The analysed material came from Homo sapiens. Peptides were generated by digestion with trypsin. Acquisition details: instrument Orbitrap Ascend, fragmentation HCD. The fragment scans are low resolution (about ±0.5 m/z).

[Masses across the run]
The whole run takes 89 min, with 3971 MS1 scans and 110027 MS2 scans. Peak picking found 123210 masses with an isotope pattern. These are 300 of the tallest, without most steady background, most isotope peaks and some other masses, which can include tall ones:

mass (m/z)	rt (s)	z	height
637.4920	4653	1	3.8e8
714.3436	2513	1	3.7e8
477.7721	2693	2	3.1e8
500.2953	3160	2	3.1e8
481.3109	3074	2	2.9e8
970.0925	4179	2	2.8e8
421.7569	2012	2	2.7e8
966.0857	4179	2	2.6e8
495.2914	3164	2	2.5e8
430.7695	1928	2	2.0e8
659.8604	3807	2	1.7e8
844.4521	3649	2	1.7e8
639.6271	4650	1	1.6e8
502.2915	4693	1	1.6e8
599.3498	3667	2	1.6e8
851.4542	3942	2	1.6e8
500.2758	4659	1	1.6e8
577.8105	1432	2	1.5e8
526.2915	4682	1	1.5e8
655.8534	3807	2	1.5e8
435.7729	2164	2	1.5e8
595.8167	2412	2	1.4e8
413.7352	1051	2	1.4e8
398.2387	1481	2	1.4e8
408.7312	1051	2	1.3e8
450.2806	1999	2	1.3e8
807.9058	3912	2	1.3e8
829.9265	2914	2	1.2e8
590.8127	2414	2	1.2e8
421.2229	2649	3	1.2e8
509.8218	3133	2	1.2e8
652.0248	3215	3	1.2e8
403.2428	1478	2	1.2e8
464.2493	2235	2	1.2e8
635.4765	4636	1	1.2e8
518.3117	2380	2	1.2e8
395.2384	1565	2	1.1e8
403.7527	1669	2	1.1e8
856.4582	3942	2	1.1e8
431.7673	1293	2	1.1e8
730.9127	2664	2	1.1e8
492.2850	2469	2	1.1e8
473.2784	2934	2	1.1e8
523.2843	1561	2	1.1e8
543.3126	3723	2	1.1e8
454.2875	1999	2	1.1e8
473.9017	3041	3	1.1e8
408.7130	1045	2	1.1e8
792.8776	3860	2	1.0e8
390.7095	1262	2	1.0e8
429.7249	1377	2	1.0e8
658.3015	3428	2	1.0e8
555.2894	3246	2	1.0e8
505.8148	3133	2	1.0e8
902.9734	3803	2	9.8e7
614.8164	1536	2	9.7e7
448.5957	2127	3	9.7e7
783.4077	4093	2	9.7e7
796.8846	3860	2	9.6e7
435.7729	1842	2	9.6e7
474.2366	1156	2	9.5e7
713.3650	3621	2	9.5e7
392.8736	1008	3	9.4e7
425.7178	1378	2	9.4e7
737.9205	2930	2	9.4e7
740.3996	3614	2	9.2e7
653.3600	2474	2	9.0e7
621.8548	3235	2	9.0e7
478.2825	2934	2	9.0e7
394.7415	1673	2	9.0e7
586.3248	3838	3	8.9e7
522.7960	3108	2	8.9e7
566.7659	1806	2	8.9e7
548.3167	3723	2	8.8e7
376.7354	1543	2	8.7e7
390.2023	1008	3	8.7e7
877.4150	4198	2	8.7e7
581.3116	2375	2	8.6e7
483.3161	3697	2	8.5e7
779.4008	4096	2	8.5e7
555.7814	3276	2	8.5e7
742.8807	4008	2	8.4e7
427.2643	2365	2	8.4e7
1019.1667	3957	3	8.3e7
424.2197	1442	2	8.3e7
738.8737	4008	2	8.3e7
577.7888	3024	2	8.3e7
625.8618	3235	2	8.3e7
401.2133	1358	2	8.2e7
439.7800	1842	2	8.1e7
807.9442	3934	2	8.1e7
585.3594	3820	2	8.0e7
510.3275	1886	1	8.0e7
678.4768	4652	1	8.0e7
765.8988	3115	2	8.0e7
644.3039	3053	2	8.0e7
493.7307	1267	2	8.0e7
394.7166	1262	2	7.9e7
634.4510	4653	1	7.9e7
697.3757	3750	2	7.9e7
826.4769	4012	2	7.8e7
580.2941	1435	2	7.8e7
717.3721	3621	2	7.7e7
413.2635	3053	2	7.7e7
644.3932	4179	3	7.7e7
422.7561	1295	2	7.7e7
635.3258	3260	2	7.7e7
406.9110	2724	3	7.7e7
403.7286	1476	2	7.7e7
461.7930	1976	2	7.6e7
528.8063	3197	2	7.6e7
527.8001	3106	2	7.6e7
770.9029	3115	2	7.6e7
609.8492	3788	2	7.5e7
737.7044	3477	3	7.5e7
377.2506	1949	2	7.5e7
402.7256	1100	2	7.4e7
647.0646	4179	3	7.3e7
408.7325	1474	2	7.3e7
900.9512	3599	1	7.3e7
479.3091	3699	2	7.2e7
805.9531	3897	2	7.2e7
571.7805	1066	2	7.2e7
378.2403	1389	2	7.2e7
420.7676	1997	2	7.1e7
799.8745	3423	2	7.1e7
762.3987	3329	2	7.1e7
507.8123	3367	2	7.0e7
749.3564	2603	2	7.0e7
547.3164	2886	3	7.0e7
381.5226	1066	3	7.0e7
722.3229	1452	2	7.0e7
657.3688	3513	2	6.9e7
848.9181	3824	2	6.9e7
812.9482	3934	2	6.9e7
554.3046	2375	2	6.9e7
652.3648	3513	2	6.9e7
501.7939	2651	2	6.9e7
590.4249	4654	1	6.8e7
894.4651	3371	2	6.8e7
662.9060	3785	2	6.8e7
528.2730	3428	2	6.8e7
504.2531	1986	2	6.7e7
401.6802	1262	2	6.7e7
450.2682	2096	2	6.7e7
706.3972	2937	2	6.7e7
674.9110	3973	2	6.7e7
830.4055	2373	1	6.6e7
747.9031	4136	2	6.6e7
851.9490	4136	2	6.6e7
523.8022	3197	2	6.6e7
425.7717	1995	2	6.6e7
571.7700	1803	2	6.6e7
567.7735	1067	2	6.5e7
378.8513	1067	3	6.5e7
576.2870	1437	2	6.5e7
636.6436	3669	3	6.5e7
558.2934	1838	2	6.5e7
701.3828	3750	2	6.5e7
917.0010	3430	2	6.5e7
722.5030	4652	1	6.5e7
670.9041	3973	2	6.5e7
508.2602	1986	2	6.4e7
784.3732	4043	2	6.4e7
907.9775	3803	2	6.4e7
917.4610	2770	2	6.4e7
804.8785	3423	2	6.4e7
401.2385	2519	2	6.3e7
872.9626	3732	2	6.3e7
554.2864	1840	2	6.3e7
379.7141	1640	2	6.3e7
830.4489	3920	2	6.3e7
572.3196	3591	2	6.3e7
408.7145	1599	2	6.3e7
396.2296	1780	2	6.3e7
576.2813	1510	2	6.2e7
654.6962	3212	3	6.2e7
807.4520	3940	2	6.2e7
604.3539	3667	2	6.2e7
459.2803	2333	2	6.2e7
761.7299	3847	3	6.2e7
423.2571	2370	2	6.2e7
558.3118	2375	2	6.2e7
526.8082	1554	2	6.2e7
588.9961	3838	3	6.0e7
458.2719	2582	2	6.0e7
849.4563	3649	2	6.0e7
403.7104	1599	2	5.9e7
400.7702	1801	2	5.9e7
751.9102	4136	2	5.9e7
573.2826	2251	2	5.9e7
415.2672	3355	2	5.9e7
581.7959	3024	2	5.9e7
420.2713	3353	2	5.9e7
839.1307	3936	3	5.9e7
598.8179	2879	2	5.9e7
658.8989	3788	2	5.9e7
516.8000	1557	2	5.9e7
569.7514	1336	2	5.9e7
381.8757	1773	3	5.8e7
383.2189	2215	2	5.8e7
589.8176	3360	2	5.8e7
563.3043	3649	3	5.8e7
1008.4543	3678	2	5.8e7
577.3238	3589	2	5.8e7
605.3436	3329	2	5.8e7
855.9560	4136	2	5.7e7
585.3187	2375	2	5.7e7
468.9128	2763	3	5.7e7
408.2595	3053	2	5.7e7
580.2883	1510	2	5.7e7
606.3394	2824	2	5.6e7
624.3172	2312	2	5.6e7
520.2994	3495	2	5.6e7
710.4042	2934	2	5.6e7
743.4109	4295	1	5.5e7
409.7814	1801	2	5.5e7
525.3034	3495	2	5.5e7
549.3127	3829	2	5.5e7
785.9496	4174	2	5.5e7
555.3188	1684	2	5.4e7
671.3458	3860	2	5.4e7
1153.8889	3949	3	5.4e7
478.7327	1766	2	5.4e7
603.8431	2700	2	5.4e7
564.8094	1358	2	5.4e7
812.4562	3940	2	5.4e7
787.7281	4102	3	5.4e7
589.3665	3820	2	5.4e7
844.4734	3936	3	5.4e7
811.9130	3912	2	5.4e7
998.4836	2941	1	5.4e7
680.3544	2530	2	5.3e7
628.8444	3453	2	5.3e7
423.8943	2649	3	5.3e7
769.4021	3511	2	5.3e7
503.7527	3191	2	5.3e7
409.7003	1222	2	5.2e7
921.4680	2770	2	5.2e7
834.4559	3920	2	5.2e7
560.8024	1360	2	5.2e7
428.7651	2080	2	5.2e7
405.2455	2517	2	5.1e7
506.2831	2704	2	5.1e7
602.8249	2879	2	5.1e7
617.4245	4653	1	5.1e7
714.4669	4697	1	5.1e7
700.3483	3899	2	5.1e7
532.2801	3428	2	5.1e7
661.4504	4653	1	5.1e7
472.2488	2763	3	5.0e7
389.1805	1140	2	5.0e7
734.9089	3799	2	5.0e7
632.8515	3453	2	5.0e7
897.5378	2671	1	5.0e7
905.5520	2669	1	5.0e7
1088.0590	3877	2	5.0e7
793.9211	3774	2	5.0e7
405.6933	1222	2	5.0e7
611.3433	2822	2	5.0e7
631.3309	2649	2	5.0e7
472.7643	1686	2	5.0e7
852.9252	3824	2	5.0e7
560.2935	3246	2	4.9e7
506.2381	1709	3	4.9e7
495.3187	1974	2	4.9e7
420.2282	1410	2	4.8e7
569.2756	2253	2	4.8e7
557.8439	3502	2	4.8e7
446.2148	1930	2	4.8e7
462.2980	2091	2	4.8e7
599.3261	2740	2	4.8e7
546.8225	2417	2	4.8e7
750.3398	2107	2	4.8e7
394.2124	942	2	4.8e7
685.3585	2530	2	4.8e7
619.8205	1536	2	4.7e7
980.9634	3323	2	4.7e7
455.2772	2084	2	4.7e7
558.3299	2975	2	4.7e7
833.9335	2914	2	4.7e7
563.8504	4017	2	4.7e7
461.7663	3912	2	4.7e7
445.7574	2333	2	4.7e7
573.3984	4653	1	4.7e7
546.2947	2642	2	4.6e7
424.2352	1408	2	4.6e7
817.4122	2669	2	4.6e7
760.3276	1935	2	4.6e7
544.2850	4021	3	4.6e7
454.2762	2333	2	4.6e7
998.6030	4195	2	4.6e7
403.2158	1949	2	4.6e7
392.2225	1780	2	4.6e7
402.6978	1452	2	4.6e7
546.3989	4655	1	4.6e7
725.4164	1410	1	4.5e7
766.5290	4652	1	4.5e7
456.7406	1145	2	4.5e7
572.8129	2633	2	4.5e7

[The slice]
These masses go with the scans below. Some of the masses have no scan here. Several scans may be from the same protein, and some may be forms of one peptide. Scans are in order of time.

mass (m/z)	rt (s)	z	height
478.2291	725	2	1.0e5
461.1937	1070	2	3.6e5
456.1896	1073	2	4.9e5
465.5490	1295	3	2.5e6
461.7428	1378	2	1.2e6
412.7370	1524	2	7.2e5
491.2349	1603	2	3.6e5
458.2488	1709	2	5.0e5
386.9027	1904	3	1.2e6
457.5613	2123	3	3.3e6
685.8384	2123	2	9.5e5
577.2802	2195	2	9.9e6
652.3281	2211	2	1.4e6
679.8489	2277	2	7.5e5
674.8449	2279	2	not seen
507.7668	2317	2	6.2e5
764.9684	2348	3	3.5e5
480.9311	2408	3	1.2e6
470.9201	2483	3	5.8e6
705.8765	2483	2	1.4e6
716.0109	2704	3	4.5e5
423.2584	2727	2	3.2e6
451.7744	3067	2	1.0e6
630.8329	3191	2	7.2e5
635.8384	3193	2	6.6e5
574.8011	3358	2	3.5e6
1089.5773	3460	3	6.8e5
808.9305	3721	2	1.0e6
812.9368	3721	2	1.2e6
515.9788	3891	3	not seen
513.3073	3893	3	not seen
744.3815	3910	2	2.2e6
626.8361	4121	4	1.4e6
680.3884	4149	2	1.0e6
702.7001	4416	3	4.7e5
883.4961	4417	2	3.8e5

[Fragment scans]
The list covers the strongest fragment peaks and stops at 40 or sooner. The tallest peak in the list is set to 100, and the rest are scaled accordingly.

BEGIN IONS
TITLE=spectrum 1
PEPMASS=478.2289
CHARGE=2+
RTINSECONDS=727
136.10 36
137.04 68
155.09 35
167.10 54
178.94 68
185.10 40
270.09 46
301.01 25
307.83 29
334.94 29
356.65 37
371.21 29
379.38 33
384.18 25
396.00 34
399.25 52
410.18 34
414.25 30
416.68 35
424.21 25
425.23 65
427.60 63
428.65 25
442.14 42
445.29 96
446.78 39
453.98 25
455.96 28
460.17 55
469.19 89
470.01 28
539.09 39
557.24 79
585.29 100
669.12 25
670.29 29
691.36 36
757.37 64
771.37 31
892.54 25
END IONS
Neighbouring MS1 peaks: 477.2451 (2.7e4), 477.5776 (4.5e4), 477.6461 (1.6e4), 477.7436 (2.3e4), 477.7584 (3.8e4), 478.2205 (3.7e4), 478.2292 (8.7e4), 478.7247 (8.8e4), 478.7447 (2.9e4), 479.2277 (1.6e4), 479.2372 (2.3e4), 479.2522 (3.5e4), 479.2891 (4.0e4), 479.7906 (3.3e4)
Peak assignments:
- 167.10: y1-H2O
- 185.10: y1
- 399.25: y3
- 414.25: a3
- 424.21: b3-H2O
- 425.23: b3-NH3
- 442.14: b3
- 469.19: prec-H2O++
- 557.24: b4
- 670.29: b5
- 771.37: b6
Ranking: {"R(+10)C(cam)DDLTR(+10)": 0.98}
From: Probable ATP-dependent RNA helicase DDX17 (DDX17, Q92841)

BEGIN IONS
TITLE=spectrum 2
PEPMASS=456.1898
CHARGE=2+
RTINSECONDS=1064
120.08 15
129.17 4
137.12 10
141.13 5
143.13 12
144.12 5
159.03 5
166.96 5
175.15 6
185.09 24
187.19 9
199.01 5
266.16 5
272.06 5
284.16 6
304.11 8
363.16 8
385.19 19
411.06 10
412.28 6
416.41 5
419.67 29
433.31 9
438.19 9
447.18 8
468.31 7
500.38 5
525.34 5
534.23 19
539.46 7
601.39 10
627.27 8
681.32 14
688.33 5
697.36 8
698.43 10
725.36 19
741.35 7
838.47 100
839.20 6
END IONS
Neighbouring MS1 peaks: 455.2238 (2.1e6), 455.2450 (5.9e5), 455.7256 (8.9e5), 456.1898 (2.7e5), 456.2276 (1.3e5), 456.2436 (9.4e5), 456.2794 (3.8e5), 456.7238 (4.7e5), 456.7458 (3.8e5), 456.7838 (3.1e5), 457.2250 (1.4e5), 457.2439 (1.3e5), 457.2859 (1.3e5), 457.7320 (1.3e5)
Peak assignments:
- 120.08: immonium F
- 175.15: y1
- 304.11: y2
- 433.31: y3
- 447.18: prec-H2O++
- 534.23: y4
- 681.32: y5
Ranking: {"DDFTEER": 0.90}
From: Succinate dehydrogenase [ubiquinone] iron-sulfur subunit, mitochondrial (SDHB, P21912)

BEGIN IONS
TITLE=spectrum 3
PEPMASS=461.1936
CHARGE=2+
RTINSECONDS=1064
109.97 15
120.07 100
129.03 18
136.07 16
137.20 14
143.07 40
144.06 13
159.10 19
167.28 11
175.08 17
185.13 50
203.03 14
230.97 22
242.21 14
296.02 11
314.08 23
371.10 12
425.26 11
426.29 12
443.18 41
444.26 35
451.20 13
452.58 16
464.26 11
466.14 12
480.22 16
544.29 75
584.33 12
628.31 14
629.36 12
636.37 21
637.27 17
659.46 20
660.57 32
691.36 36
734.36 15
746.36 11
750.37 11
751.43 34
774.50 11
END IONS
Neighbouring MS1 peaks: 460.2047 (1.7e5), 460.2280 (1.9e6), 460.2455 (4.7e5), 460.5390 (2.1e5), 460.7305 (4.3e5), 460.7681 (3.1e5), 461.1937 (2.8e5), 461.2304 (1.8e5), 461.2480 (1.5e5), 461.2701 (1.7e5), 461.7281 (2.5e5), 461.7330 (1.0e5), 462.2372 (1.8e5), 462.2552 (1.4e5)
Against scan 2, the neutral mass is about 10.01 Da heavier. Moved by the same mass: that scan's y1 to 185.13, y2 to 314.08, y3 to 443.18, y4 to 544.29, y5 to 691.36.
Peak assignments:
- 120.07: immonium F
- 185.13: y1
- 203.03: a2
- 230.97: b2
- 314.08: y2
- 443.18: y3
- 451.20: a4
- 544.29: y4
- 691.36: y5
Ranking: {"DDFTEER(+10)": 0.99}
From: Succinate dehydrogenase [ubiquinone] iron-sulfur subunit, mitochondrial (SDHB, P21912)

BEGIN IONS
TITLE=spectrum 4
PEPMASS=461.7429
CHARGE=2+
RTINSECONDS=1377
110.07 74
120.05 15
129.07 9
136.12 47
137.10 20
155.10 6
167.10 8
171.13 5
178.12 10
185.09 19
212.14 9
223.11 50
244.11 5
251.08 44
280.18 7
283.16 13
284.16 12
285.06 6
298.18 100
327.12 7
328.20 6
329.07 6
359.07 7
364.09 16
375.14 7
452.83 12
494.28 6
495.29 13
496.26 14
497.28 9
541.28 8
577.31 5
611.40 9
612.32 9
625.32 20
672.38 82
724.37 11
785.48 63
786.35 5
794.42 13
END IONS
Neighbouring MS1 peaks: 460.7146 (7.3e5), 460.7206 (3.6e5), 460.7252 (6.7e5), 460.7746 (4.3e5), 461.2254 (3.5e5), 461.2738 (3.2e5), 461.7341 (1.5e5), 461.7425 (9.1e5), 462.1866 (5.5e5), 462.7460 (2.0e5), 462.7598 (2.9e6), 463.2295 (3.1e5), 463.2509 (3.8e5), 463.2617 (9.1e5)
Peak assignments:
- 167.10: y1-H2O
- 185.09: y1
- 223.11: a2
- 251.08: b2
- 280.18: y2-H2O
- 298.18: y2
- 364.09: b3-H2O
- 452.83: prec-H2O++
- 541.28: y4
- 625.32: b5
- 672.38: y5
- 785.48: y6
- 786.35: y6 iso1
Ranking: {"HLMQDLR(+10)": 0.99}
From: Ribosome biogenesis protein BRX1 homolog (BRIX1, Q8TDN6)

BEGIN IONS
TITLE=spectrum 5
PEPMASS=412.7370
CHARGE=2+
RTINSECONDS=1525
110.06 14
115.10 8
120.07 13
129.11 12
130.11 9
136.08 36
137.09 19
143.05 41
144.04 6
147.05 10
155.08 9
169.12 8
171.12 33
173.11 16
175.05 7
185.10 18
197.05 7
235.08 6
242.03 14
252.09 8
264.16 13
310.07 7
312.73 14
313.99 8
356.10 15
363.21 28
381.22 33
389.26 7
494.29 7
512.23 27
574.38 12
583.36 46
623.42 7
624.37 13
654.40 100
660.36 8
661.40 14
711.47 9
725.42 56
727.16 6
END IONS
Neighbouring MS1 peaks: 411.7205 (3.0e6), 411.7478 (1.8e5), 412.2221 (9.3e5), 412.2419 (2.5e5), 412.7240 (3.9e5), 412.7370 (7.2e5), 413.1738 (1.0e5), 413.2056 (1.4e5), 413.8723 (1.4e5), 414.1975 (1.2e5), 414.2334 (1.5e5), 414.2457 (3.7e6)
Peak assignments:
- 143.05: a2
- 171.12: b2
- 185.10: y1
- 242.03: b3
- 363.21: y3-H2O or y7++
- 381.22: y3
- 494.29: y4-H2O
- 512.23: y4
- 583.36: y5
- 654.40: y6
- 725.42: y7
Ranking: {"VAAAMPVR(+10)": 0.99}
From: SNW domain-containing protein 1 (SNW1, Q13573)

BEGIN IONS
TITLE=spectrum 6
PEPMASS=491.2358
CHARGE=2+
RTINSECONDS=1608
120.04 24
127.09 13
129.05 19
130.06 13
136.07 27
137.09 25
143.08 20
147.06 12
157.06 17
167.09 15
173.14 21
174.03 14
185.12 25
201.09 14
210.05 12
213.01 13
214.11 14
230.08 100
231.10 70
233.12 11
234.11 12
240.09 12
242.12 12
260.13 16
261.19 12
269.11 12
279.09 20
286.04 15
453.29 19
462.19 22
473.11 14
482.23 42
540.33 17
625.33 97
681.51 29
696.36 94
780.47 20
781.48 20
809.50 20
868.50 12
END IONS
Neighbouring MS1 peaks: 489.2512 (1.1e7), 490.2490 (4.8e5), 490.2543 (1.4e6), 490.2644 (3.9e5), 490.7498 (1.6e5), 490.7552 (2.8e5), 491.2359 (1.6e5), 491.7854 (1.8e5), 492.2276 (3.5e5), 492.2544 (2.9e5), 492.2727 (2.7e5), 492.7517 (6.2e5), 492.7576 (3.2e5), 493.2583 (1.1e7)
Peak assignments:
- 136.07: immonium Y
- 167.09: y1-H2O
- 173.14: b2
- 185.12: y1
- 286.04: b3
- 462.19: y3
- 482.23: prec-H2O++
- 625.33: y4
- 696.36: y5
- 809.50: y6
Ranking: {"GDLAYNYR(+10)": 0.99}
From: Protein disulfide-isomerase TMX3 (TMX3, Q96JJ7)

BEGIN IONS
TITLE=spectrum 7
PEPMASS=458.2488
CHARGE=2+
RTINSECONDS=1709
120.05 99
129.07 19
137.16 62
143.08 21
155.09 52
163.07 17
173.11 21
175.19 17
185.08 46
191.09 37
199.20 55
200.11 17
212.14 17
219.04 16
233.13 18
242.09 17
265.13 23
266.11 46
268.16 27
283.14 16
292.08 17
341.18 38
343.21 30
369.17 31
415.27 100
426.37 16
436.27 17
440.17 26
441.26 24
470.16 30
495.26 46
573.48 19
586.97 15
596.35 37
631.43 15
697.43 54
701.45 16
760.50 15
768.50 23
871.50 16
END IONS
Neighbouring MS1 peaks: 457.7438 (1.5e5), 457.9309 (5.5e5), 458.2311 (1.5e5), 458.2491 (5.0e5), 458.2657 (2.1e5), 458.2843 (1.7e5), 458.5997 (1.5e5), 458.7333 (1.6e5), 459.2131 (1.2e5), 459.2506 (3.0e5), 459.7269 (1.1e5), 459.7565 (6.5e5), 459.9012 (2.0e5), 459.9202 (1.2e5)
Peak assignments:
- 185.08: y1
- 191.09: a2
- 219.04: b2
- 292.08: y5++
- 369.17: y3
- 470.16: y4
- 697.43: y6
- 768.50: y7
Ranking: {"FANLTPSR(+10)": 0.99}
From: Protein transport protein Sec16A (SEC16A, O15027)

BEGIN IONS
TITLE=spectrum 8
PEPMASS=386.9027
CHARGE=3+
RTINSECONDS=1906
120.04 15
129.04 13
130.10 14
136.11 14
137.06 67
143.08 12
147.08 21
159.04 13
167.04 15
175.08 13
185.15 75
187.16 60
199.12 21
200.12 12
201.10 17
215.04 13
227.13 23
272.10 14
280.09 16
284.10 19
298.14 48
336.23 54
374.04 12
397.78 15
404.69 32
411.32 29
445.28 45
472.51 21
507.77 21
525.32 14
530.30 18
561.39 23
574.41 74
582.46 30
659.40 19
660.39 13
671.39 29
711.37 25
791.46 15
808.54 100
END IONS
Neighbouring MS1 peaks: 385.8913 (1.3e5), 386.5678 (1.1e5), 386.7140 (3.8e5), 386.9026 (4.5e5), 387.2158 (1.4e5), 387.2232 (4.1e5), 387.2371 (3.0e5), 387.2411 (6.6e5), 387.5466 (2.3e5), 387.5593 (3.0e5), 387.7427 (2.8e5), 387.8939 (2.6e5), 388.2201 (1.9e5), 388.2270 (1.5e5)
Peak assignments:
- 185.15: y1
- 187.16: a2
- 215.04: b2
- 298.14: y2
- 404.69: y7++
- 530.30: y9++
- 561.39: b5
- 808.54: y7
Ranking: {"VDK(+8)LPSNVLR(+10)": 0.99}
From: Serine/threonine-protein kinase WNK3 (WNK3, Q9BYP7)

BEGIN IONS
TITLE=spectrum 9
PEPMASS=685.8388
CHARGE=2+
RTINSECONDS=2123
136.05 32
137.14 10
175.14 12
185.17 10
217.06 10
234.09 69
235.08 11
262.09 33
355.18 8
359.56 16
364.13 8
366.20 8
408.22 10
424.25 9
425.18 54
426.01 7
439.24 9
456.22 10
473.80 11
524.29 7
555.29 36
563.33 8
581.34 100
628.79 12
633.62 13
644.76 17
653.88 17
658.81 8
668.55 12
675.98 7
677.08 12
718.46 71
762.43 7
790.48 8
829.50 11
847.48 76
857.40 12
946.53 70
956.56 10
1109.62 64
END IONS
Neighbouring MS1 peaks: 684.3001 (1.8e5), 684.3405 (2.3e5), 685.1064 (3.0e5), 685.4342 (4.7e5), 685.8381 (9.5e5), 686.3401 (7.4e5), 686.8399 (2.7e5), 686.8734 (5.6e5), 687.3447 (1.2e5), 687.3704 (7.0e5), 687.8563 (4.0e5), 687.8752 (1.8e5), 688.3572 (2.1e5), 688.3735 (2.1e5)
Peak assignments:
- 136.05: immonium Y
- 185.17: y1
- 234.09: a2
- 262.09: b2
- 355.18: y3
- 408.22: b3-NH3
- 424.25: y7++
- 425.18: b3
- 426.01: b3 iso1
- 473.80: y8++
- 524.29: b4
- 555.29: y9++
- 563.33: y5-H2O
- 581.34: y5
- 628.79: y10++
- 677.08: prec-H2O++
- 718.46: y6
- 762.43: a6
- 790.48: b6
- 829.50: y7-H2O
- 847.48: y7
- 946.53: y8
- 1109.62: y9
Ranking: {"NFYVEHPEVAR(+10)": 0.99}
From: Probable ATP-dependent RNA helicase DDX17 (DDX17, Q92841)

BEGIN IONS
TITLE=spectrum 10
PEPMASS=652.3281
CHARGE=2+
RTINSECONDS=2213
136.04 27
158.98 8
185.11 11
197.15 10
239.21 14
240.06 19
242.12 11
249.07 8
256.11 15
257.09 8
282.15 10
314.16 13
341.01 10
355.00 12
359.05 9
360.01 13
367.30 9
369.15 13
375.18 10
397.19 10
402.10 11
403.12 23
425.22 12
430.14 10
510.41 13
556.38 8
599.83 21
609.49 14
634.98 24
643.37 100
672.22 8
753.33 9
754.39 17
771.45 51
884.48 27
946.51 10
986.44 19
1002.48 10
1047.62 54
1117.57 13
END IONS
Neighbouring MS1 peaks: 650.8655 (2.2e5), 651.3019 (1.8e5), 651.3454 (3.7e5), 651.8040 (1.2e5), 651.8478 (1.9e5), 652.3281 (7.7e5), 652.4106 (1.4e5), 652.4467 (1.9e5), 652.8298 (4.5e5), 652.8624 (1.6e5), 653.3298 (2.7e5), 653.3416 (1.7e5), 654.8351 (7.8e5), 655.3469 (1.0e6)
Peak assignments:
- 136.04: immonium Y
- 185.11: y1
- 239.21: b2-H2O
- 240.06: b2-NH3
- 314.16: y2
- 402.10: b3-H2O
- 403.12: b3-NH3
- 425.22: y3-H2O
- 556.38: y4
- 754.39: y6-NH3
- 771.45: y6
- 884.48: y7
- 1047.62: y8
Ranking: {"QQYLQSIEER(+10)": 0.99}
From: Succinate dehydrogenase [ubiquinone] iron-sulfur subunit, mitochondrial (SDHB, P21912)

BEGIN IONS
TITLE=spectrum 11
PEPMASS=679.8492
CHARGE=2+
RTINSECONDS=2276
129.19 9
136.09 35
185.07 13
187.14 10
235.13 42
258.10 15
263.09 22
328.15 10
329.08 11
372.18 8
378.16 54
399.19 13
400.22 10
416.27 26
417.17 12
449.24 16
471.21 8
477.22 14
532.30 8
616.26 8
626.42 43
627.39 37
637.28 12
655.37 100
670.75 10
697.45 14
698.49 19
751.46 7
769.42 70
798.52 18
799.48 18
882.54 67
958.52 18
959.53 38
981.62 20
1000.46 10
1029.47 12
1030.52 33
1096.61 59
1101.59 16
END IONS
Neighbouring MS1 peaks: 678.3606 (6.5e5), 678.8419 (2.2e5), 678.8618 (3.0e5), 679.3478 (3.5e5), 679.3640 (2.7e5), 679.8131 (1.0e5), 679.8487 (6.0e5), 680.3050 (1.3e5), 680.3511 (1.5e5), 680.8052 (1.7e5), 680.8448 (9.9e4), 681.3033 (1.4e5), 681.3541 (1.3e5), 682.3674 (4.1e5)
Peak assignments:
- 185.07: y1
- 235.13: a2
- 263.09: b2
- 328.15: y6++
- 378.16: b3
- 449.24: a4
- 471.21: y4
- 477.22: b4
- 637.28: y6-H2O
- 655.37: y6
- 670.75: prec-H2O++
- 751.46: y7-H2O
- 769.42: y7
- 882.54: y8
- 981.62: y9
- 1029.47: b10-NH3
- 1096.61: y10
Ranking: {"YVDVLNPSGTQR(+10)": 0.99}
From: Protein transport protein Sec16A (SEC16A, O15027)

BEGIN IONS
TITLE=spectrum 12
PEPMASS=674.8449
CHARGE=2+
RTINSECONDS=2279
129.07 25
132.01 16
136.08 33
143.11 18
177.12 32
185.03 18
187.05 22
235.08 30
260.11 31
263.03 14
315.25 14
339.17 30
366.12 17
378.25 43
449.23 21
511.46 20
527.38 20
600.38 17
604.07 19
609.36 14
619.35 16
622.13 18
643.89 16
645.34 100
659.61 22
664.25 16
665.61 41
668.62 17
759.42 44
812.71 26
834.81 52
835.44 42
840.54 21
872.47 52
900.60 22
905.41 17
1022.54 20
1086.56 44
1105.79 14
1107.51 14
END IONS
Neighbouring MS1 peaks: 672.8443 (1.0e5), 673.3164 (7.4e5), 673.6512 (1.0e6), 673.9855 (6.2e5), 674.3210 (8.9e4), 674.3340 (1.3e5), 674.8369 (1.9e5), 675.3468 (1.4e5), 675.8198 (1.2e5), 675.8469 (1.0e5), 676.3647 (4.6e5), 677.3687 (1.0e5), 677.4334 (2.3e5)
Compared with scan 11, this peptide measures about 10.01 Da lighter. The peaks in common include that scan's b2 and b3. Moved by the same mass: that scan's y6 to 645.34, y7 to 759.42, y8 to 872.47, y10 to 1086.56.
Peak assignments:
- 235.08: a2
- 263.03: b2
- 378.25: b3
- 449.23: a4
- 645.34: y6
- 665.61: prec-H2O++
- 759.42: y7
- 872.47: y8
- 1086.56: y10
Ranking: {"YVDVLNPSGTQR": 0.90}
From: Protein transport protein Sec16A (SEC16A, O15027)

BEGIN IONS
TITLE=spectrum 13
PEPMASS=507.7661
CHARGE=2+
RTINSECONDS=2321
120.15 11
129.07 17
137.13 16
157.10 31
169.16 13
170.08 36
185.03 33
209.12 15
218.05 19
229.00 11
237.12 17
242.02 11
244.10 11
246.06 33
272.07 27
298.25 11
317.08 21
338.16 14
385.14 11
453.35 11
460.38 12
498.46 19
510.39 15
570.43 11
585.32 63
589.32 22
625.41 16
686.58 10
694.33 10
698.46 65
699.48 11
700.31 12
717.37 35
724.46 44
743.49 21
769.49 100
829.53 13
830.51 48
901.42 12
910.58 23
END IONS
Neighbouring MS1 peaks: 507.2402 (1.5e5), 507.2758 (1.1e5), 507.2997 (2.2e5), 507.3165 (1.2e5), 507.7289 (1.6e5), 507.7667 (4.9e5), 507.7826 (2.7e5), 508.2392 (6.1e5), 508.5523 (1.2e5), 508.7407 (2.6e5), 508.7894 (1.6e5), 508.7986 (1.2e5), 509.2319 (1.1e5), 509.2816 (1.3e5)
Peak assignments:
- 185.03: y1
- 218.05: a2
- 229.00: b2-NH3
- 246.06: b2
- 317.08: b3
- 385.14: y3
- 498.46: y4
- 585.32: y5
- 698.46: y6
- 699.48: y6 iso1
- 769.49: y7
- 830.51: b8
Ranking: {"NMALSIAER(+10)": 0.99}
From: Nuclear pore complex protein Nup93 (NUP93, Q8N1F7)

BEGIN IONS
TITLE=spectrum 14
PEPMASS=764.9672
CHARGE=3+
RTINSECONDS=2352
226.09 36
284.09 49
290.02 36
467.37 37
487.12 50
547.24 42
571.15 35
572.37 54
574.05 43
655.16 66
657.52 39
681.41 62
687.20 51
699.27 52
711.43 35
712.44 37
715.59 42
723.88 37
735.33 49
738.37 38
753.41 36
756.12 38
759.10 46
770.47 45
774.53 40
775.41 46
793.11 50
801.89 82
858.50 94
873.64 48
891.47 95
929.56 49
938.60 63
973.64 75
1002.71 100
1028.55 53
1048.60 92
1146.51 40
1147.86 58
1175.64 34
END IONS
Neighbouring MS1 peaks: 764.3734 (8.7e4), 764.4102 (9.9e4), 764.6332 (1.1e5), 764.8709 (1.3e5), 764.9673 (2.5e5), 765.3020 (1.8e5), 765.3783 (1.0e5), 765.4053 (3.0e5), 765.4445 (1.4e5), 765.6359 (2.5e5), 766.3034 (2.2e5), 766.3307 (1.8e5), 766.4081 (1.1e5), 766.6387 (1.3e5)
Peak assignments:
- 572.37: y4
- 687.20: y5
- 759.10: prec-H2O+++
- 801.89: y13++
- 858.50: y14++
- 891.47: y7
- 938.60: y15++
- 1028.55: y8
Ranking: {"AGC(cam)EC(cam)LNESDEHGFDNC(cam)LR(+10)": 0.90}
From: Thioredoxin-like protein 1 (TXNL1, O43396)

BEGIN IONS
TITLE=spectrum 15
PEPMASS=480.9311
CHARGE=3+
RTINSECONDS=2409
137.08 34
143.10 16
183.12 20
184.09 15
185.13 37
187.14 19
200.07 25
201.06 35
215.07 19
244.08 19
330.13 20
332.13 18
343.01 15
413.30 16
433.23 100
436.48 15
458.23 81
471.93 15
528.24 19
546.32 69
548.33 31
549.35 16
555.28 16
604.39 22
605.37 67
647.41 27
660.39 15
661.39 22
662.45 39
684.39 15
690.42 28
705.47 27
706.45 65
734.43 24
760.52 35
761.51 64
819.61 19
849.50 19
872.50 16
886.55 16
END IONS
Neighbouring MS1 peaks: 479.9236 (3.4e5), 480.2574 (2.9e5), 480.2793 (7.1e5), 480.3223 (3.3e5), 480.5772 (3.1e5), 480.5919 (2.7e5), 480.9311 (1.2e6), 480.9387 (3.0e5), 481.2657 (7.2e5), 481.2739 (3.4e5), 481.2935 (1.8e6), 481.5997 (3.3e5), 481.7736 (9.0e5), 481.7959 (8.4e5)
Peak assignments:
- 185.13: y1
- 332.13: y2
- 433.23: y3
- 528.24: y4-H2O
- 546.32: y4
- 555.28: b10++
- 647.41: y5
- 734.43: y6
- 849.50: y7
Ranking: {"IK(+8)NEVDSTLTFR(+10)": 0.99}
From: Succinate dehydrogenase [ubiquinone] iron-sulfur subunit, mitochondrial (SDHB, P21912)

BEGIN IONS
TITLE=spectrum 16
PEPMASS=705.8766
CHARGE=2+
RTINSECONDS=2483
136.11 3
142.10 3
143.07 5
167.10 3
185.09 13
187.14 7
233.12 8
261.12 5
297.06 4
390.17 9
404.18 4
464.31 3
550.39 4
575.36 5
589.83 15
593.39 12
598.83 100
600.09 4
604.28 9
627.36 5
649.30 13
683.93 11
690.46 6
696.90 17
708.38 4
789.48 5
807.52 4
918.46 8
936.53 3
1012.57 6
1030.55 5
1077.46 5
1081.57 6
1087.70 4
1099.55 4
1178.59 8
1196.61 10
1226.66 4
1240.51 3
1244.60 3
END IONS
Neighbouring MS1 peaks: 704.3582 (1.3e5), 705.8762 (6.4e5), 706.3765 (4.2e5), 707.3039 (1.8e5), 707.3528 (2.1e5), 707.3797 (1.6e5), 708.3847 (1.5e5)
Peak assignments:
- 136.11: immonium Y
- 167.10: y1-H2O
- 185.09: y1
- 187.14: a2
- 404.18: y6++
- 464.31: y3
- 550.39: y8++
- 575.36: y4-H2O
- 589.83: y9-H2O++
- 593.39: y4
- 598.83: y9++
- 604.28: b5
- 649.30: y10++
- 690.46: y5-H2O
- 696.90: prec-H2O++
- 708.38: y5
- 789.48: y6-H2O
- 807.52: y6
- 918.46: y7-H2O
- 936.53: y7
- 1081.57: y8-H2O
- 1099.55: y8
- 1178.59: y9-H2O
- 1196.61: y9
- 1226.66: b10
Ranking: {"LTPYEVDELR(+10)R(+10)": 0.99}
From: Probable ATP-dependent RNA helicase DDX17 (DDX17, Q92841)

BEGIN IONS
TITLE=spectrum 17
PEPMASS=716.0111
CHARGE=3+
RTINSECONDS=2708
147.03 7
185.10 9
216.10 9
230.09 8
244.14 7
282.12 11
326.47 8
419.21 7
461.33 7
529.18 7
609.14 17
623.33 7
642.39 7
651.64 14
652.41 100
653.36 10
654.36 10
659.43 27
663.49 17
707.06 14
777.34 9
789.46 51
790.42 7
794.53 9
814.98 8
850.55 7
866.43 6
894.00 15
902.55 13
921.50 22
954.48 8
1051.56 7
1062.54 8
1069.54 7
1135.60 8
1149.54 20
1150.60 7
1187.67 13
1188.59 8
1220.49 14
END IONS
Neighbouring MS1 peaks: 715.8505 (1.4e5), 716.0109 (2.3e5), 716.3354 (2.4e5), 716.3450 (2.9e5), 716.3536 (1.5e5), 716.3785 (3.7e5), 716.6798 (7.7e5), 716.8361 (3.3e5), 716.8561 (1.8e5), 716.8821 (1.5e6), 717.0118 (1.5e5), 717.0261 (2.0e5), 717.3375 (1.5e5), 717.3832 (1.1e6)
Peak assignments:
- 147.03: a2
- 185.10: y1
- 230.09: y3++
- 419.21: a5
- 461.33: y8++
- 652.41: y5
- 653.36: y5 iso1
- 814.98: y14++
- 850.55: y15++
- 894.00: y16++
- 921.50: y8
- 1187.67: y10
- 1188.59: y10 iso1
Ranking: {"SSGQSAQLLSHEPGDPPC(cam)LR(+10)": 0.90}
From: Nuclear pore complex protein Nup93 (NUP93, Q8N1F7)

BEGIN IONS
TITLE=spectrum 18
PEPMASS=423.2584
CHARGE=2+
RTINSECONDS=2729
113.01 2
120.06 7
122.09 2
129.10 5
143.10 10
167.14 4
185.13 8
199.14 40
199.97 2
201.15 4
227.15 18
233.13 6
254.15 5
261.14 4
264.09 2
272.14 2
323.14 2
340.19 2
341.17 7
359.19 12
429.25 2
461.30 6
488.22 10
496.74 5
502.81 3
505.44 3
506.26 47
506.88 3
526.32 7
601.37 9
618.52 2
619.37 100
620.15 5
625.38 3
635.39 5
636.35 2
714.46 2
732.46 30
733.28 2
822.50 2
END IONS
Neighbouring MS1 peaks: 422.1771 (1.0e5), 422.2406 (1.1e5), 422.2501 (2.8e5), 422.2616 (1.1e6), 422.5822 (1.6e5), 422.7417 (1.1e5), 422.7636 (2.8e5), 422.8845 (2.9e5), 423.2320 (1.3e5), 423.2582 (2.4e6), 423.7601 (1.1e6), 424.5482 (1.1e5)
Peak assignments:
- 120.06: immonium F
- 167.14: y1-H2O
- 185.13: y1
- 199.14: a2
- 227.15: b2
- 254.15: y2-H2O
- 272.14: y2
- 341.17: y3-H2O
- 359.19: y3
- 488.22: y4-H2O
- 506.26: y4
- 601.37: y5-H2O
- 619.37: y5
- 714.46: y6-H2O
- 732.46: y6
- 733.28: y6 iso1
Ranking: {"ILIFSSR(+10)": 0.99}
From: Ribosome biogenesis protein BRX1 homolog (BRIX1, Q8TDN6)

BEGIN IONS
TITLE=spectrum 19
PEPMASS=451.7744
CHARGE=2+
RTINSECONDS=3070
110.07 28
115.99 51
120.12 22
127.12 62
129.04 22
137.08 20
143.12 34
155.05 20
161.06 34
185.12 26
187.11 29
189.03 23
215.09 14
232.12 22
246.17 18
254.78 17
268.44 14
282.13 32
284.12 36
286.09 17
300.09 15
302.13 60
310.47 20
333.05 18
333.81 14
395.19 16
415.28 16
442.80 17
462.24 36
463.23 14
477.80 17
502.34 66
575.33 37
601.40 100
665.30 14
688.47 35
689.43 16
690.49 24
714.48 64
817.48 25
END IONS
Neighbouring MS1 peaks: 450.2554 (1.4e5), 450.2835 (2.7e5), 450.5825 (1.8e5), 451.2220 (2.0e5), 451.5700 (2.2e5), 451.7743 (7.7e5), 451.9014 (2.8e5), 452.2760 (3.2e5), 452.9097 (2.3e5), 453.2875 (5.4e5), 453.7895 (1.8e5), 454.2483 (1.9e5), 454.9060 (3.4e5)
Peak assignments:
- 120.12: immonium F
- 137.08: y1-H2O
- 155.05: y1
- 161.06: a2
- 189.03: b2
- 284.12: b3-H2O or y2-H2O
- 302.13: b3 or y2
- 415.28: y3
- 442.80: prec-H2O++
- 502.34: y4
- 601.40: y5
- 714.48: y6
Ranking: {"STIVSIFK(+8)": 0.99}
From: Protein disulfide-isomerase TMX3 (TMX3, Q96JJ7)

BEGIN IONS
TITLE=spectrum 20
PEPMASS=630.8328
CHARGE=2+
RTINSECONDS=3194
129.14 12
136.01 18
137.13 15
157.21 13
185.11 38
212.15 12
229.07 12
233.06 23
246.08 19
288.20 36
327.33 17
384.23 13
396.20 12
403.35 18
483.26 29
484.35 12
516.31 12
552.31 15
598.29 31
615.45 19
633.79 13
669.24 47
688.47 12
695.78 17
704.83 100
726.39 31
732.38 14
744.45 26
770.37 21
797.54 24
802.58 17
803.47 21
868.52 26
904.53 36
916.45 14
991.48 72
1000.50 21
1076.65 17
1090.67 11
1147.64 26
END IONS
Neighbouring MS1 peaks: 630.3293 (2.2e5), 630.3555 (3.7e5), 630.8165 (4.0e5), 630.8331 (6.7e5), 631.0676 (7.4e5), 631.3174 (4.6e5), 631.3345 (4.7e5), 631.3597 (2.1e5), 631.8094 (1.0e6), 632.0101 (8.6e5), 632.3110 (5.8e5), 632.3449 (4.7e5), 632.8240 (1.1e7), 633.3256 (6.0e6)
Peak assignments:
- 157.21: y1-H2O
- 288.20: y2
- 403.35: y3
- 516.31: y4
- 615.45: y5
- 744.45: y6
- 904.53: y7
- 991.48: y8
- 1090.67: y9
- 1147.64: y10
Ranking: {"LGVSC(cam)EVIDLR": 0.99}
From: 2-oxoisovalerate dehydrogenase subunit beta, mitochondrial (BCKDHB, P21953)

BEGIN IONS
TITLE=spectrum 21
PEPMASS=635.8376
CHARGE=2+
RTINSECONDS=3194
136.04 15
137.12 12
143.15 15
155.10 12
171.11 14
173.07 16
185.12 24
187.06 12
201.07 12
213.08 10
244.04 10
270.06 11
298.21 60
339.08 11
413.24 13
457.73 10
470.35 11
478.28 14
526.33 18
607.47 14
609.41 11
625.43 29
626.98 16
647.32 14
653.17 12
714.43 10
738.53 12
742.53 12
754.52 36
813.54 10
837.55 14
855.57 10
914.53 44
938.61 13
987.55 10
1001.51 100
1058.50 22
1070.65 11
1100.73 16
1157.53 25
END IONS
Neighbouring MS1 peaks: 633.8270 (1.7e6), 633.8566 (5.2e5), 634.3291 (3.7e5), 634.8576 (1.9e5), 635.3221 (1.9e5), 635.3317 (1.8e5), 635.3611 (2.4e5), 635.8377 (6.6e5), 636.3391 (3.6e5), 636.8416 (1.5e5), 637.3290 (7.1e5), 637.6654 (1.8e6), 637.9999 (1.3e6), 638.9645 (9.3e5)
Relative to scan 20, the neutral mass is about 10.01 Da heavier. Shifted by that mass: that scan's y2 to 298.21, y3 to 413.24, y4 to 526.33, y5 to 625.43, y6 to 754.52.
Peak assignments:
- 143.15: a2
- 171.11: b2
- 185.12: y1
- 270.06: b3
- 298.21: y2
- 413.24: y3
- 457.73: y7++
- 526.33: y4
- 625.43: y5
- 626.98: prec-H2O++
- 754.52: y6
- 914.53: y7
- 1001.51: y8
- 1157.53: y10
Ranking: {"LGVSC(cam)EVIDLR(+10)": 0.99}
From: 2-oxoisovalerate dehydrogenase subunit beta, mitochondrial (BCKDHB, P21953)

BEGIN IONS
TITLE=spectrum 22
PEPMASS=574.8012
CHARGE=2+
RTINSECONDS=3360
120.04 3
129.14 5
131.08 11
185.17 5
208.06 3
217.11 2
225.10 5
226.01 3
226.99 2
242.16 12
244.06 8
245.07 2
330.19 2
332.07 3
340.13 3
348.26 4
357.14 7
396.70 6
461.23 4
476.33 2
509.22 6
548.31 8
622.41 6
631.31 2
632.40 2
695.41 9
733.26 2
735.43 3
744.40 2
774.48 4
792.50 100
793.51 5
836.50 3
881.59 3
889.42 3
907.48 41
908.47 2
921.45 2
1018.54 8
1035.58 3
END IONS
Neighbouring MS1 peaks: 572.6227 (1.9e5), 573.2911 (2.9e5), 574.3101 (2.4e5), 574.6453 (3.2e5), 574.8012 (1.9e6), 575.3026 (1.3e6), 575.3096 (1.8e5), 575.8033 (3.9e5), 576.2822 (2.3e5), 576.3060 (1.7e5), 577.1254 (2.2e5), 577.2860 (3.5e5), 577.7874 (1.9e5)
Peak assignments:
- 120.04: immonium F
- 185.17: y1
- 225.10: b2-NH3
- 242.16: b2
- 330.19: y2-H2O
- 340.13: b3-NH3
- 348.26: y2
- 357.14: b3
- 396.70: y6++
- 461.23: y3
- 548.31: y4
- 695.41: y5
- 774.48: y6-H2O
- 792.50: y6
- 793.51: y6 iso1
- 889.42: y7-H2O
- 907.48: y7
- 908.47: y7 iso1
- 1018.54: y8-NH3
- 1035.58: y8
Ranking: {"LQDPFSLYR(+10)": 0.99}
From: Succinate dehydrogenase [ubiquinone] iron-sulfur subunit, mitochondrial (SDHB, P21912)

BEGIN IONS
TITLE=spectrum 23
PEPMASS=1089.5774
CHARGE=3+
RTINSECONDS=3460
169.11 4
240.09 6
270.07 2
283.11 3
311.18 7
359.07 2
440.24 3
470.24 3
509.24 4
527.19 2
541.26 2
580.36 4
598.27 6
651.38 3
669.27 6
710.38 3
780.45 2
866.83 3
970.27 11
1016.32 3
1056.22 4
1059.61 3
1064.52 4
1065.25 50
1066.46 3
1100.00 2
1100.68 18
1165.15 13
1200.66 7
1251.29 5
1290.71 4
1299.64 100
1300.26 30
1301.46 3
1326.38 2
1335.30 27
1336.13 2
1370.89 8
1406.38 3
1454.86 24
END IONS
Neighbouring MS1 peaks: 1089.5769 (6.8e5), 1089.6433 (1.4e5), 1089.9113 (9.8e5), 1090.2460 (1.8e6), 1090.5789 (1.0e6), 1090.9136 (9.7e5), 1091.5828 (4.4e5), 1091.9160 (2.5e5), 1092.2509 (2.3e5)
Peak assignments:
- 270.07: b3-H2O
- 359.07: b4
- 509.24: b6-H2O
- 527.19: b6
- 580.36: b7-H2O
- 598.27: b7
- 651.38: b8-H2O
- 669.27: b8
- 970.27: y29+++
- 1056.22: y20-H2O++
- 1059.61: y10
- 1065.25: y20++
- 1100.68: y21++
- 1165.15: y22++
- 1200.66: y23++
- 1251.29: y24++
- 1290.71: y25-H2O++
- 1299.64: y25++
- 1326.38: y26-H2O++
- 1335.30: y26++
- 1370.89: y27++
- 1406.38: y28++
- 1454.86: y29++
Ranking: {"ESAAPAAAPTAEAPPPSVVTR(+10)PEPQALPSPAIR(+10)": 0.90}
From: Probable ATP-dependent RNA helicase DDX17 (DDX17, Q92841)

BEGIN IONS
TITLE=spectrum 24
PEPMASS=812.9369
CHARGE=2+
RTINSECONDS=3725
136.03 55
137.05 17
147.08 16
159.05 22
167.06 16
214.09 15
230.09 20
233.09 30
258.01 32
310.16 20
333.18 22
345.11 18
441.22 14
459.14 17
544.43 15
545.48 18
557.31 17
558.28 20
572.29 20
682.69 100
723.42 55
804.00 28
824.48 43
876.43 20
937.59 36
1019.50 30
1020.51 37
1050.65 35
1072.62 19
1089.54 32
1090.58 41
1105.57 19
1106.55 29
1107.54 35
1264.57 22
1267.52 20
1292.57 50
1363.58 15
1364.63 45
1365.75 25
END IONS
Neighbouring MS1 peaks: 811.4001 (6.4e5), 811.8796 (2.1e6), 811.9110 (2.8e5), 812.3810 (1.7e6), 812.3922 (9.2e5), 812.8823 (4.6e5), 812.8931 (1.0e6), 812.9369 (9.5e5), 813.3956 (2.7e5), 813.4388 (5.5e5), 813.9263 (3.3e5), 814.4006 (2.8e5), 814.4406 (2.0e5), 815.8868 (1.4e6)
Peak assignments:
- 333.18: a3
- 459.14: b4-NH3
- 557.31: b5-H2O
- 558.28: b5-NH3
- 723.42: y7
- 804.00: prec-H2O++
- 824.48: y8
- 937.59: y9
- 1050.65: y10
- 1365.75: y13
Ranking: {"QMTDVLLTPATDALK(+8)": 0.90}
From: Nuclear pore complex protein Nup93 (NUP93, Q8N1F7)

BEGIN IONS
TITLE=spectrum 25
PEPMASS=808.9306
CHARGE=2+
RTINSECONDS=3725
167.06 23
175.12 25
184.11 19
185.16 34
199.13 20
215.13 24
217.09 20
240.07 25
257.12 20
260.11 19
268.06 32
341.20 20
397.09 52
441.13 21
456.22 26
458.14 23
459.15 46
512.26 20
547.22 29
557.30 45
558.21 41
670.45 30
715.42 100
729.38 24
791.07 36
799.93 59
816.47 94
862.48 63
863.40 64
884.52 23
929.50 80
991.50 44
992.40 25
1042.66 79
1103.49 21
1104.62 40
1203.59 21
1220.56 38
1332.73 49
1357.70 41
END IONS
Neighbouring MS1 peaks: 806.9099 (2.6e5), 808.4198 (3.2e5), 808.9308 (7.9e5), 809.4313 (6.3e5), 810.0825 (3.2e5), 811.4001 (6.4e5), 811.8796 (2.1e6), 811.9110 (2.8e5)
Compared with scan 24, the neutral mass is about 8.01 Da lighter. Shifted by that mass: scan 24's y7 to 715.42, y8 to 816.47, y9 to 929.50, y10 to 1042.66.
Peak assignments:
- 260.11: b2
- 458.14: b4-H2O
- 459.15: b4-NH3
- 547.22: y5 or a5
- 557.30: b5-H2O
- 670.45: b6-H2O or y13-H2O++
- 715.42: y7
- 799.93: prec-H2O++
- 816.47: y8
- 884.52: b8-H2O
- 929.50: y9
- 1042.66: y10
- 1357.70: y13 or b13
Ranking: {"QMTDVLLTPATDALK": 0.99}
From: Nuclear pore complex protein Nup93 (NUP93, Q8N1F7)

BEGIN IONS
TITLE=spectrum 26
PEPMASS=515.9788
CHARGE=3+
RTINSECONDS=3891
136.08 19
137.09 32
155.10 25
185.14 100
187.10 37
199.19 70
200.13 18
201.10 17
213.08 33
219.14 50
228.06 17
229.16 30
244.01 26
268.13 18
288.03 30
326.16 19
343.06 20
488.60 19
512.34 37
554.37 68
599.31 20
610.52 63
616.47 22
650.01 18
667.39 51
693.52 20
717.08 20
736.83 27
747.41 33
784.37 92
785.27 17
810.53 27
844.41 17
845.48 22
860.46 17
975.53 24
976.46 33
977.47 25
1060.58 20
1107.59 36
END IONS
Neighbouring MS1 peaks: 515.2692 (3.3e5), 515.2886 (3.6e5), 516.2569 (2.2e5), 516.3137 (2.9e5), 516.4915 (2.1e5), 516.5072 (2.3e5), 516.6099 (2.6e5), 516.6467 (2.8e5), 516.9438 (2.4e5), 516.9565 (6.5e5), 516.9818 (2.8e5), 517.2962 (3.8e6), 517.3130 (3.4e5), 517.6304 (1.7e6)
Peak assignments:
- 137.09: y1-H2O
- 155.10: y1
- 185.14: a2
- 213.08: b2
- 268.13: y2
- 326.16: b3
- 512.34: y4
- 554.37: y10++
- 667.39: y12++
- 717.08: y13++
- 1107.59: y10
Ranking: {"LVLIGSNHSLPFLK(+8)": 0.99}
From: Protein transport protein Sec16A (SEC16A, O15027)

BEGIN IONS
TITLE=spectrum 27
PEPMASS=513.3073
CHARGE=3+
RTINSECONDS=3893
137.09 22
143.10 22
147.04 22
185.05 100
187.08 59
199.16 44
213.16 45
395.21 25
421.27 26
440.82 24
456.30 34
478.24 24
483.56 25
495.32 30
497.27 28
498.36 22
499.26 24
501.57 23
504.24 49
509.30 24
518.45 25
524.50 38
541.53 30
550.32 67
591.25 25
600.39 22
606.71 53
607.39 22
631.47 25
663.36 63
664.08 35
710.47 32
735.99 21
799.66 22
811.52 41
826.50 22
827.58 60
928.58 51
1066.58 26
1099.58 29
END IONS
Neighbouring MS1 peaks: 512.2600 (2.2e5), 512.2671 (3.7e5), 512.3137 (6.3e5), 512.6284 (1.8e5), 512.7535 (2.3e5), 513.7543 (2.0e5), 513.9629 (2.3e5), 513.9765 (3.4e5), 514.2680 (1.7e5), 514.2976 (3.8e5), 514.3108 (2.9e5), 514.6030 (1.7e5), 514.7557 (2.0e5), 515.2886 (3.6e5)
Against scan 26, the neutral mass is about 8.01 Da lighter. Recurring here: that scan's b2. Shifted by that mass, divided by the ion's charge: that scan's y1 to 147.04, y4 to 504.24, y10 to 1099.58, y10++ to 550.32, y12++ to 663.36.
Peak assignments:
- 147.04: y1
- 185.05: a2
- 213.16: b2
- 421.27: y7++ or b4-H2O
- 478.24: y8++ or b5-H2O
- 504.24: y4
- 550.32: y10++
- 600.39: y5-NH3
- 606.71: y11++
- 663.36: y12++
- 1099.58: y10
Ranking: {"LVLIGSNHSLPFLK": 0.99}
From: Protein transport protein Sec16A (SEC16A, O15027)

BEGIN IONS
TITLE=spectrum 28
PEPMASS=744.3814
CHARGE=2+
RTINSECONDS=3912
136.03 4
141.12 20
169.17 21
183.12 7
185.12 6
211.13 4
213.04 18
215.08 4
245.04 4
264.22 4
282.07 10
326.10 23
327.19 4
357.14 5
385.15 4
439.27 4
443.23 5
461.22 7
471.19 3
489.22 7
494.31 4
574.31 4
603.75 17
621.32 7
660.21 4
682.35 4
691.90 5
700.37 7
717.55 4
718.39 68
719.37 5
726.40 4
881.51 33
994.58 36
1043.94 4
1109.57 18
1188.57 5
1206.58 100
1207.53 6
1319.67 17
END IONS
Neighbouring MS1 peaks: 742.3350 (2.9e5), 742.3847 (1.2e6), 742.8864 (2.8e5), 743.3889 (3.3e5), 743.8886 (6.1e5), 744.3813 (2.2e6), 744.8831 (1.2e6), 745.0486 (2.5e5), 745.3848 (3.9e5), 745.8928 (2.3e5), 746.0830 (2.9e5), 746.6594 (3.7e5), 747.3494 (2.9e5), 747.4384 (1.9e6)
Peak assignments:
- 136.03: immonium Y
- 141.12: a2
- 169.17: b2
- 185.12: y1
- 264.22: b3-H2O
- 282.07: b3
- 494.31: b5
- 603.75: y10++
- 621.32: y5
- 700.37: y6-H2O
- 718.39: y6
- 719.37: y6 iso1
- 881.51: y7
- 994.58: y8
- 1109.57: y9
- 1188.57: y10-H2O
- 1206.58: y10
- 1207.53: y10 iso1
- 1319.67: y11
Ranking: {"APLPDLYPFGTMR(+10)": 0.99}
From: Probable ATP-dependent RNA helicase DDX17 (DDX17, Q92841)

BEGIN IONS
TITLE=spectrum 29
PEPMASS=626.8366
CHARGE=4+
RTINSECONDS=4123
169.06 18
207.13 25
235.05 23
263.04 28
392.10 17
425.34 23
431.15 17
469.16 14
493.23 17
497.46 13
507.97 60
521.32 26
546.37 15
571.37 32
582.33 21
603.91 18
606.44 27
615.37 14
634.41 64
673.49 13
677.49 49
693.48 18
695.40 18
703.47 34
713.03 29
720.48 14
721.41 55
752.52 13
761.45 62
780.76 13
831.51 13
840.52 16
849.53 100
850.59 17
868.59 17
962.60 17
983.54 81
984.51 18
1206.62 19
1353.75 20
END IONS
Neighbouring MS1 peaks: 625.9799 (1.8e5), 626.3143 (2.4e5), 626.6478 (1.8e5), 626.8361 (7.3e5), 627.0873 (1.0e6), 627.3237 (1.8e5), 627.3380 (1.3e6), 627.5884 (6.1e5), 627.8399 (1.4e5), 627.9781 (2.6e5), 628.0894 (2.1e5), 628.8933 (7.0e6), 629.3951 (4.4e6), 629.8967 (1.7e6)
Peak assignments:
- 425.34: y7++
- 507.97: y13+++
- 521.32: b5
- 546.37: y9++ or y14+++
- 603.91: y10++
- 606.44: a6
- 615.37: y5
- 634.41: b6
- 677.49: y11++
- 693.48: a7
- 703.47: b7-H2O
- 713.03: y12++
- 721.41: b7
- 752.52: y6
- 761.45: y13++
- 831.51: y7-H2O
- 840.52: a8
- 849.53: y7
- 850.59: y7 iso1
- 868.59: b8
- 962.60: y8
- 983.54: b9
- 984.51: b9 iso1
- 1206.62: y10
- 1353.75: y11
Ranking: {"GSR(+10)PLLSFDPAFDELPHYALLK(+8)": 0.99}
From: Ribosome biogenesis protein BRX1 homolog (BRIX1, Q8TDN6)

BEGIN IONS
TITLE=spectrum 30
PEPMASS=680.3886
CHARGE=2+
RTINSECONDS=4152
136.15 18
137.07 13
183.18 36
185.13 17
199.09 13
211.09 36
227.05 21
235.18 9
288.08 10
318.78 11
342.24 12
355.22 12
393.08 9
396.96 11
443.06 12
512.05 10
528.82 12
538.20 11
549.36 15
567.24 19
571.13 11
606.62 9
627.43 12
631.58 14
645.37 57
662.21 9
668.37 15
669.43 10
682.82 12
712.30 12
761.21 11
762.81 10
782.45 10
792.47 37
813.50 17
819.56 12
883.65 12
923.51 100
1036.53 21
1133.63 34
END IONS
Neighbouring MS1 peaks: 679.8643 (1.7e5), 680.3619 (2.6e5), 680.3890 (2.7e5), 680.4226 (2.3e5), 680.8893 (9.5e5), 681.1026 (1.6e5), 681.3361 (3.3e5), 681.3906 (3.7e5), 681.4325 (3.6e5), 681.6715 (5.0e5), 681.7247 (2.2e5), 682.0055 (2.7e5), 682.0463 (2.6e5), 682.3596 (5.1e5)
Peak assignments:
- 136.15: immonium Y
- 185.13: y1
- 199.09: a2
- 227.05: b2
- 396.96: y6++
- 567.24: y9++
- 627.43: y5-H2O
- 645.37: y5
- 792.47: y6
- 923.51: y7
- 1036.53: y8
- 1133.63: y9
Ranking: {"ILPIMFPSLYR(+10)": 0.99}
From: Serine/threonine-protein phosphatase 2A 56 kDa regulatory subunit gamma isoform (PPP2R5C, Q13362)

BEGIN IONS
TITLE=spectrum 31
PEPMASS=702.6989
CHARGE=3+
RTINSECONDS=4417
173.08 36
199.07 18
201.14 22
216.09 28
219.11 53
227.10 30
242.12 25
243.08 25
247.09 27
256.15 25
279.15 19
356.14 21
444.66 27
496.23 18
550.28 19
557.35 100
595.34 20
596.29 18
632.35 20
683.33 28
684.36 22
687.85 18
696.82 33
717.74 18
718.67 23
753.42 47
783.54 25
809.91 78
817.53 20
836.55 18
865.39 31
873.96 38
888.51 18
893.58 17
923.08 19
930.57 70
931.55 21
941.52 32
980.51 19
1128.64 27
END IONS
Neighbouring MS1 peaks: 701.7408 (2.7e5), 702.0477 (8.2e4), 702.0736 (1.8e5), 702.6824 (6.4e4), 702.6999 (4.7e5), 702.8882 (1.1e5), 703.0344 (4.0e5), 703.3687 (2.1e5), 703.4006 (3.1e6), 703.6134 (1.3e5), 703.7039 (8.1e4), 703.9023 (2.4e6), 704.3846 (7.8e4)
Peak assignments:
- 219.11: a2
- 247.09: b2
- 279.15: y4++
- 444.66: y7++
- 557.35: y4
- 632.35: y10++
- 687.85: y11-H2O++
- 717.74: b12++
- 753.42: y12++
- 809.91: y13++
- 873.96: y14++
- 888.51: y7
- 930.57: y15++
- 980.51: y16++
Ranking: {"FVLQLLELFDSEDPRER": 0.99}
From: Serine/threonine-protein phosphatase 2A 56 kDa regulatory subunit gamma isoform (PPP2R5C, Q13362) (or a close relative)

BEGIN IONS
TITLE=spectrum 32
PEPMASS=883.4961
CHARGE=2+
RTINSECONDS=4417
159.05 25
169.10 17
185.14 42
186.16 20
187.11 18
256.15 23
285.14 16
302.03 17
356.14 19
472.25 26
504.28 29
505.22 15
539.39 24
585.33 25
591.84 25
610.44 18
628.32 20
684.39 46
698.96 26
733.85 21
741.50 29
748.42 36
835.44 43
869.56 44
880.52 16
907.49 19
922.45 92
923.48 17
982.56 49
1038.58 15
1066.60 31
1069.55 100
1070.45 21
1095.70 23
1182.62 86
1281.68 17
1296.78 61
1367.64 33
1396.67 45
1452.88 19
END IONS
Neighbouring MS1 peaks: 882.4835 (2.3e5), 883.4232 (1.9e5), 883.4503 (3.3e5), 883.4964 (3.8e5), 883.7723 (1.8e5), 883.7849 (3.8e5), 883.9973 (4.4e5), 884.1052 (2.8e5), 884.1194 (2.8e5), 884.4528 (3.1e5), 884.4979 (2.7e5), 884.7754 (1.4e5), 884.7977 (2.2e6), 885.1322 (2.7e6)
Peak assignments:
- 185.14: y1 or b2
- 256.15: y2
- 539.39: y5
- 591.84: y11++
- 610.44: y6
- 741.50: y7
- 869.56: y8
- 880.52: b9-NH3
- 982.56: y9
- 1095.70: y10
- 1182.62: y11
- 1296.78: y12
- 1452.88: y14
Ranking: {"IAEGVNSLLQMAGLLAR(+10)": 0.99}
From: Replication factor C subunit 2 (RFC2, P35250)

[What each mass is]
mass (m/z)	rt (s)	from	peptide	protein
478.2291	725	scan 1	R(+10)C(cam)DDLTR(+10)	DDX17
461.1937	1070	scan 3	DDFTEER(+10)	SDHB
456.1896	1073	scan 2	DDFTEER	SDHB
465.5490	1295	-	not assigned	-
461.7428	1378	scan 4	HLMQDLR(+10)	BRIX1
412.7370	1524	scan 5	VAAAMPVR(+10)	SNW1
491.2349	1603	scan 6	GDLAYNYR(+10)	TMX3
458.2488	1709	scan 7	FANLTPSR(+10)	SEC16A
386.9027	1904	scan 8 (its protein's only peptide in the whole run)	VDK(+8)LPSNVLR(+10)	WNK3 (rests on one peptide)
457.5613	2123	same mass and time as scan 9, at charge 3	NFYVEHPEVAR(+10)	DDX17
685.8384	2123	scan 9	NFYVEHPEVAR(+10)	DDX17
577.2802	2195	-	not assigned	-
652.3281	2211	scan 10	QQYLQSIEER(+10)	SDHB
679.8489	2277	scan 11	YVDVLNPSGTQR(+10)	SEC16A
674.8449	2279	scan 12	YVDVLNPSGTQR	SEC16A
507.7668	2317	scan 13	NMALSIAER(+10)	NUP93
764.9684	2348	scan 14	AGC(cam)EC(cam)LNESDEHGFDNC(cam)LR(+10)	TXNL1
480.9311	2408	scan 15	IK(+8)NEVDSTLTFR(+10)	SDHB
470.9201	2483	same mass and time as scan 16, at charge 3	LTPYEVDELR(+10)R(+10)	DDX17
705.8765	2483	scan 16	LTPYEVDELR(+10)R(+10)	DDX17
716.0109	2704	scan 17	SSGQSAQLLSHEPGDPPC(cam)LR(+10)	NUP93
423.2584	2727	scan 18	ILIFSSR(+10)	BRIX1
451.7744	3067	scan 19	STIVSIFK(+8)	TMX3
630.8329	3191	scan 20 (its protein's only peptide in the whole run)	LGVSC(cam)EVIDLR	BCKDHB (rests on one peptide)
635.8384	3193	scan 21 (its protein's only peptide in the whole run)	LGVSC(cam)EVIDLR(+10)	BCKDHB (rests on one peptide)
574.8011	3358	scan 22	LQDPFSLYR(+10)	SDHB
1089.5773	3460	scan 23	ESAAPAAAPTAEAPPPSVVTR(+10)PEPQALPSPAIR(+10)	DDX17
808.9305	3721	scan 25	QMTDVLLTPATDALK	NUP93
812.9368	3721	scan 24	QMTDVLLTPATDALK(+8)	NUP93
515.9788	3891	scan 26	LVLIGSNHSLPFLK(+8)	SEC16A
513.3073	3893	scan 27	LVLIGSNHSLPFLK	SEC16A
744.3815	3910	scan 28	APLPDLYPFGTMR(+10)	DDX17
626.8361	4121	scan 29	GSR(+10)PLLSFDPAFDELPHYALLK(+8)	BRIX1
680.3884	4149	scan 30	ILPIMFPSLYR(+10)	PPP2R5C
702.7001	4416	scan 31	FVLQLLELFDSEDPRER	PPP2R5C (or a close relative)
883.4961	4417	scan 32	IAEGVNSLLQMAGLLAR(+10)	RFC2

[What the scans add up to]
- Scans 1, 9, 16, 23 and 28: 5 peptides of Probable ATP-dependent RNA helicase DDX17 (DDX17, Q92841). These scans cover residues 36-81, 133-154 and 430-436 of its 729 residues.
- Scans 2, 3, 10, 15 and 22: 4 peptides of Succinate dehydrogenase [ubiquinone] iron-sulfur subunit, mitochondrial (SDHB, P21912). These scans cover residues 79-90, 168-177, 224-230 and 234-242 of its 280 residues.
- Scans 4, 18 and 29: 3 peptides of Ribosome biogenesis protein BRX1 homolog (BRIX1, Q8TDN6). These scans cover residues 62-68, 76-82 and 161-182 of its 353 residues.
- Scans 6 and 19: 2 peptides of Protein disulfide-isomerase TMX3 (TMX3, Q96JJ7). These scans cover residues 107-114 and 365-372 of its 454 residues.
- Scans 7, 11, 12, 26 and 27: 3 peptides of Protein transport protein Sec16A (SEC16A, O15027). These scans cover residues 1760-1773, 2050-2057 and 2193-2204 of its 2357 residues.
- Scans 13, 17, 24 and 25: 3 peptides of Nuclear pore complex protein Nup93 (NUP93, Q8N1F7). These scans cover residues 229-243, 505-524 and 665-673 of its 819 residues.
- Scans 30 and 31: 2 peptides of Serine/threonine-protein phosphatase 2A 56 kDa regulatory subunit gamma isoform (PPP2R5C, Q13362). These scans cover residues 163-179 and 366-376 of its 524 residues. 1 of the peptides could also come from a close relative.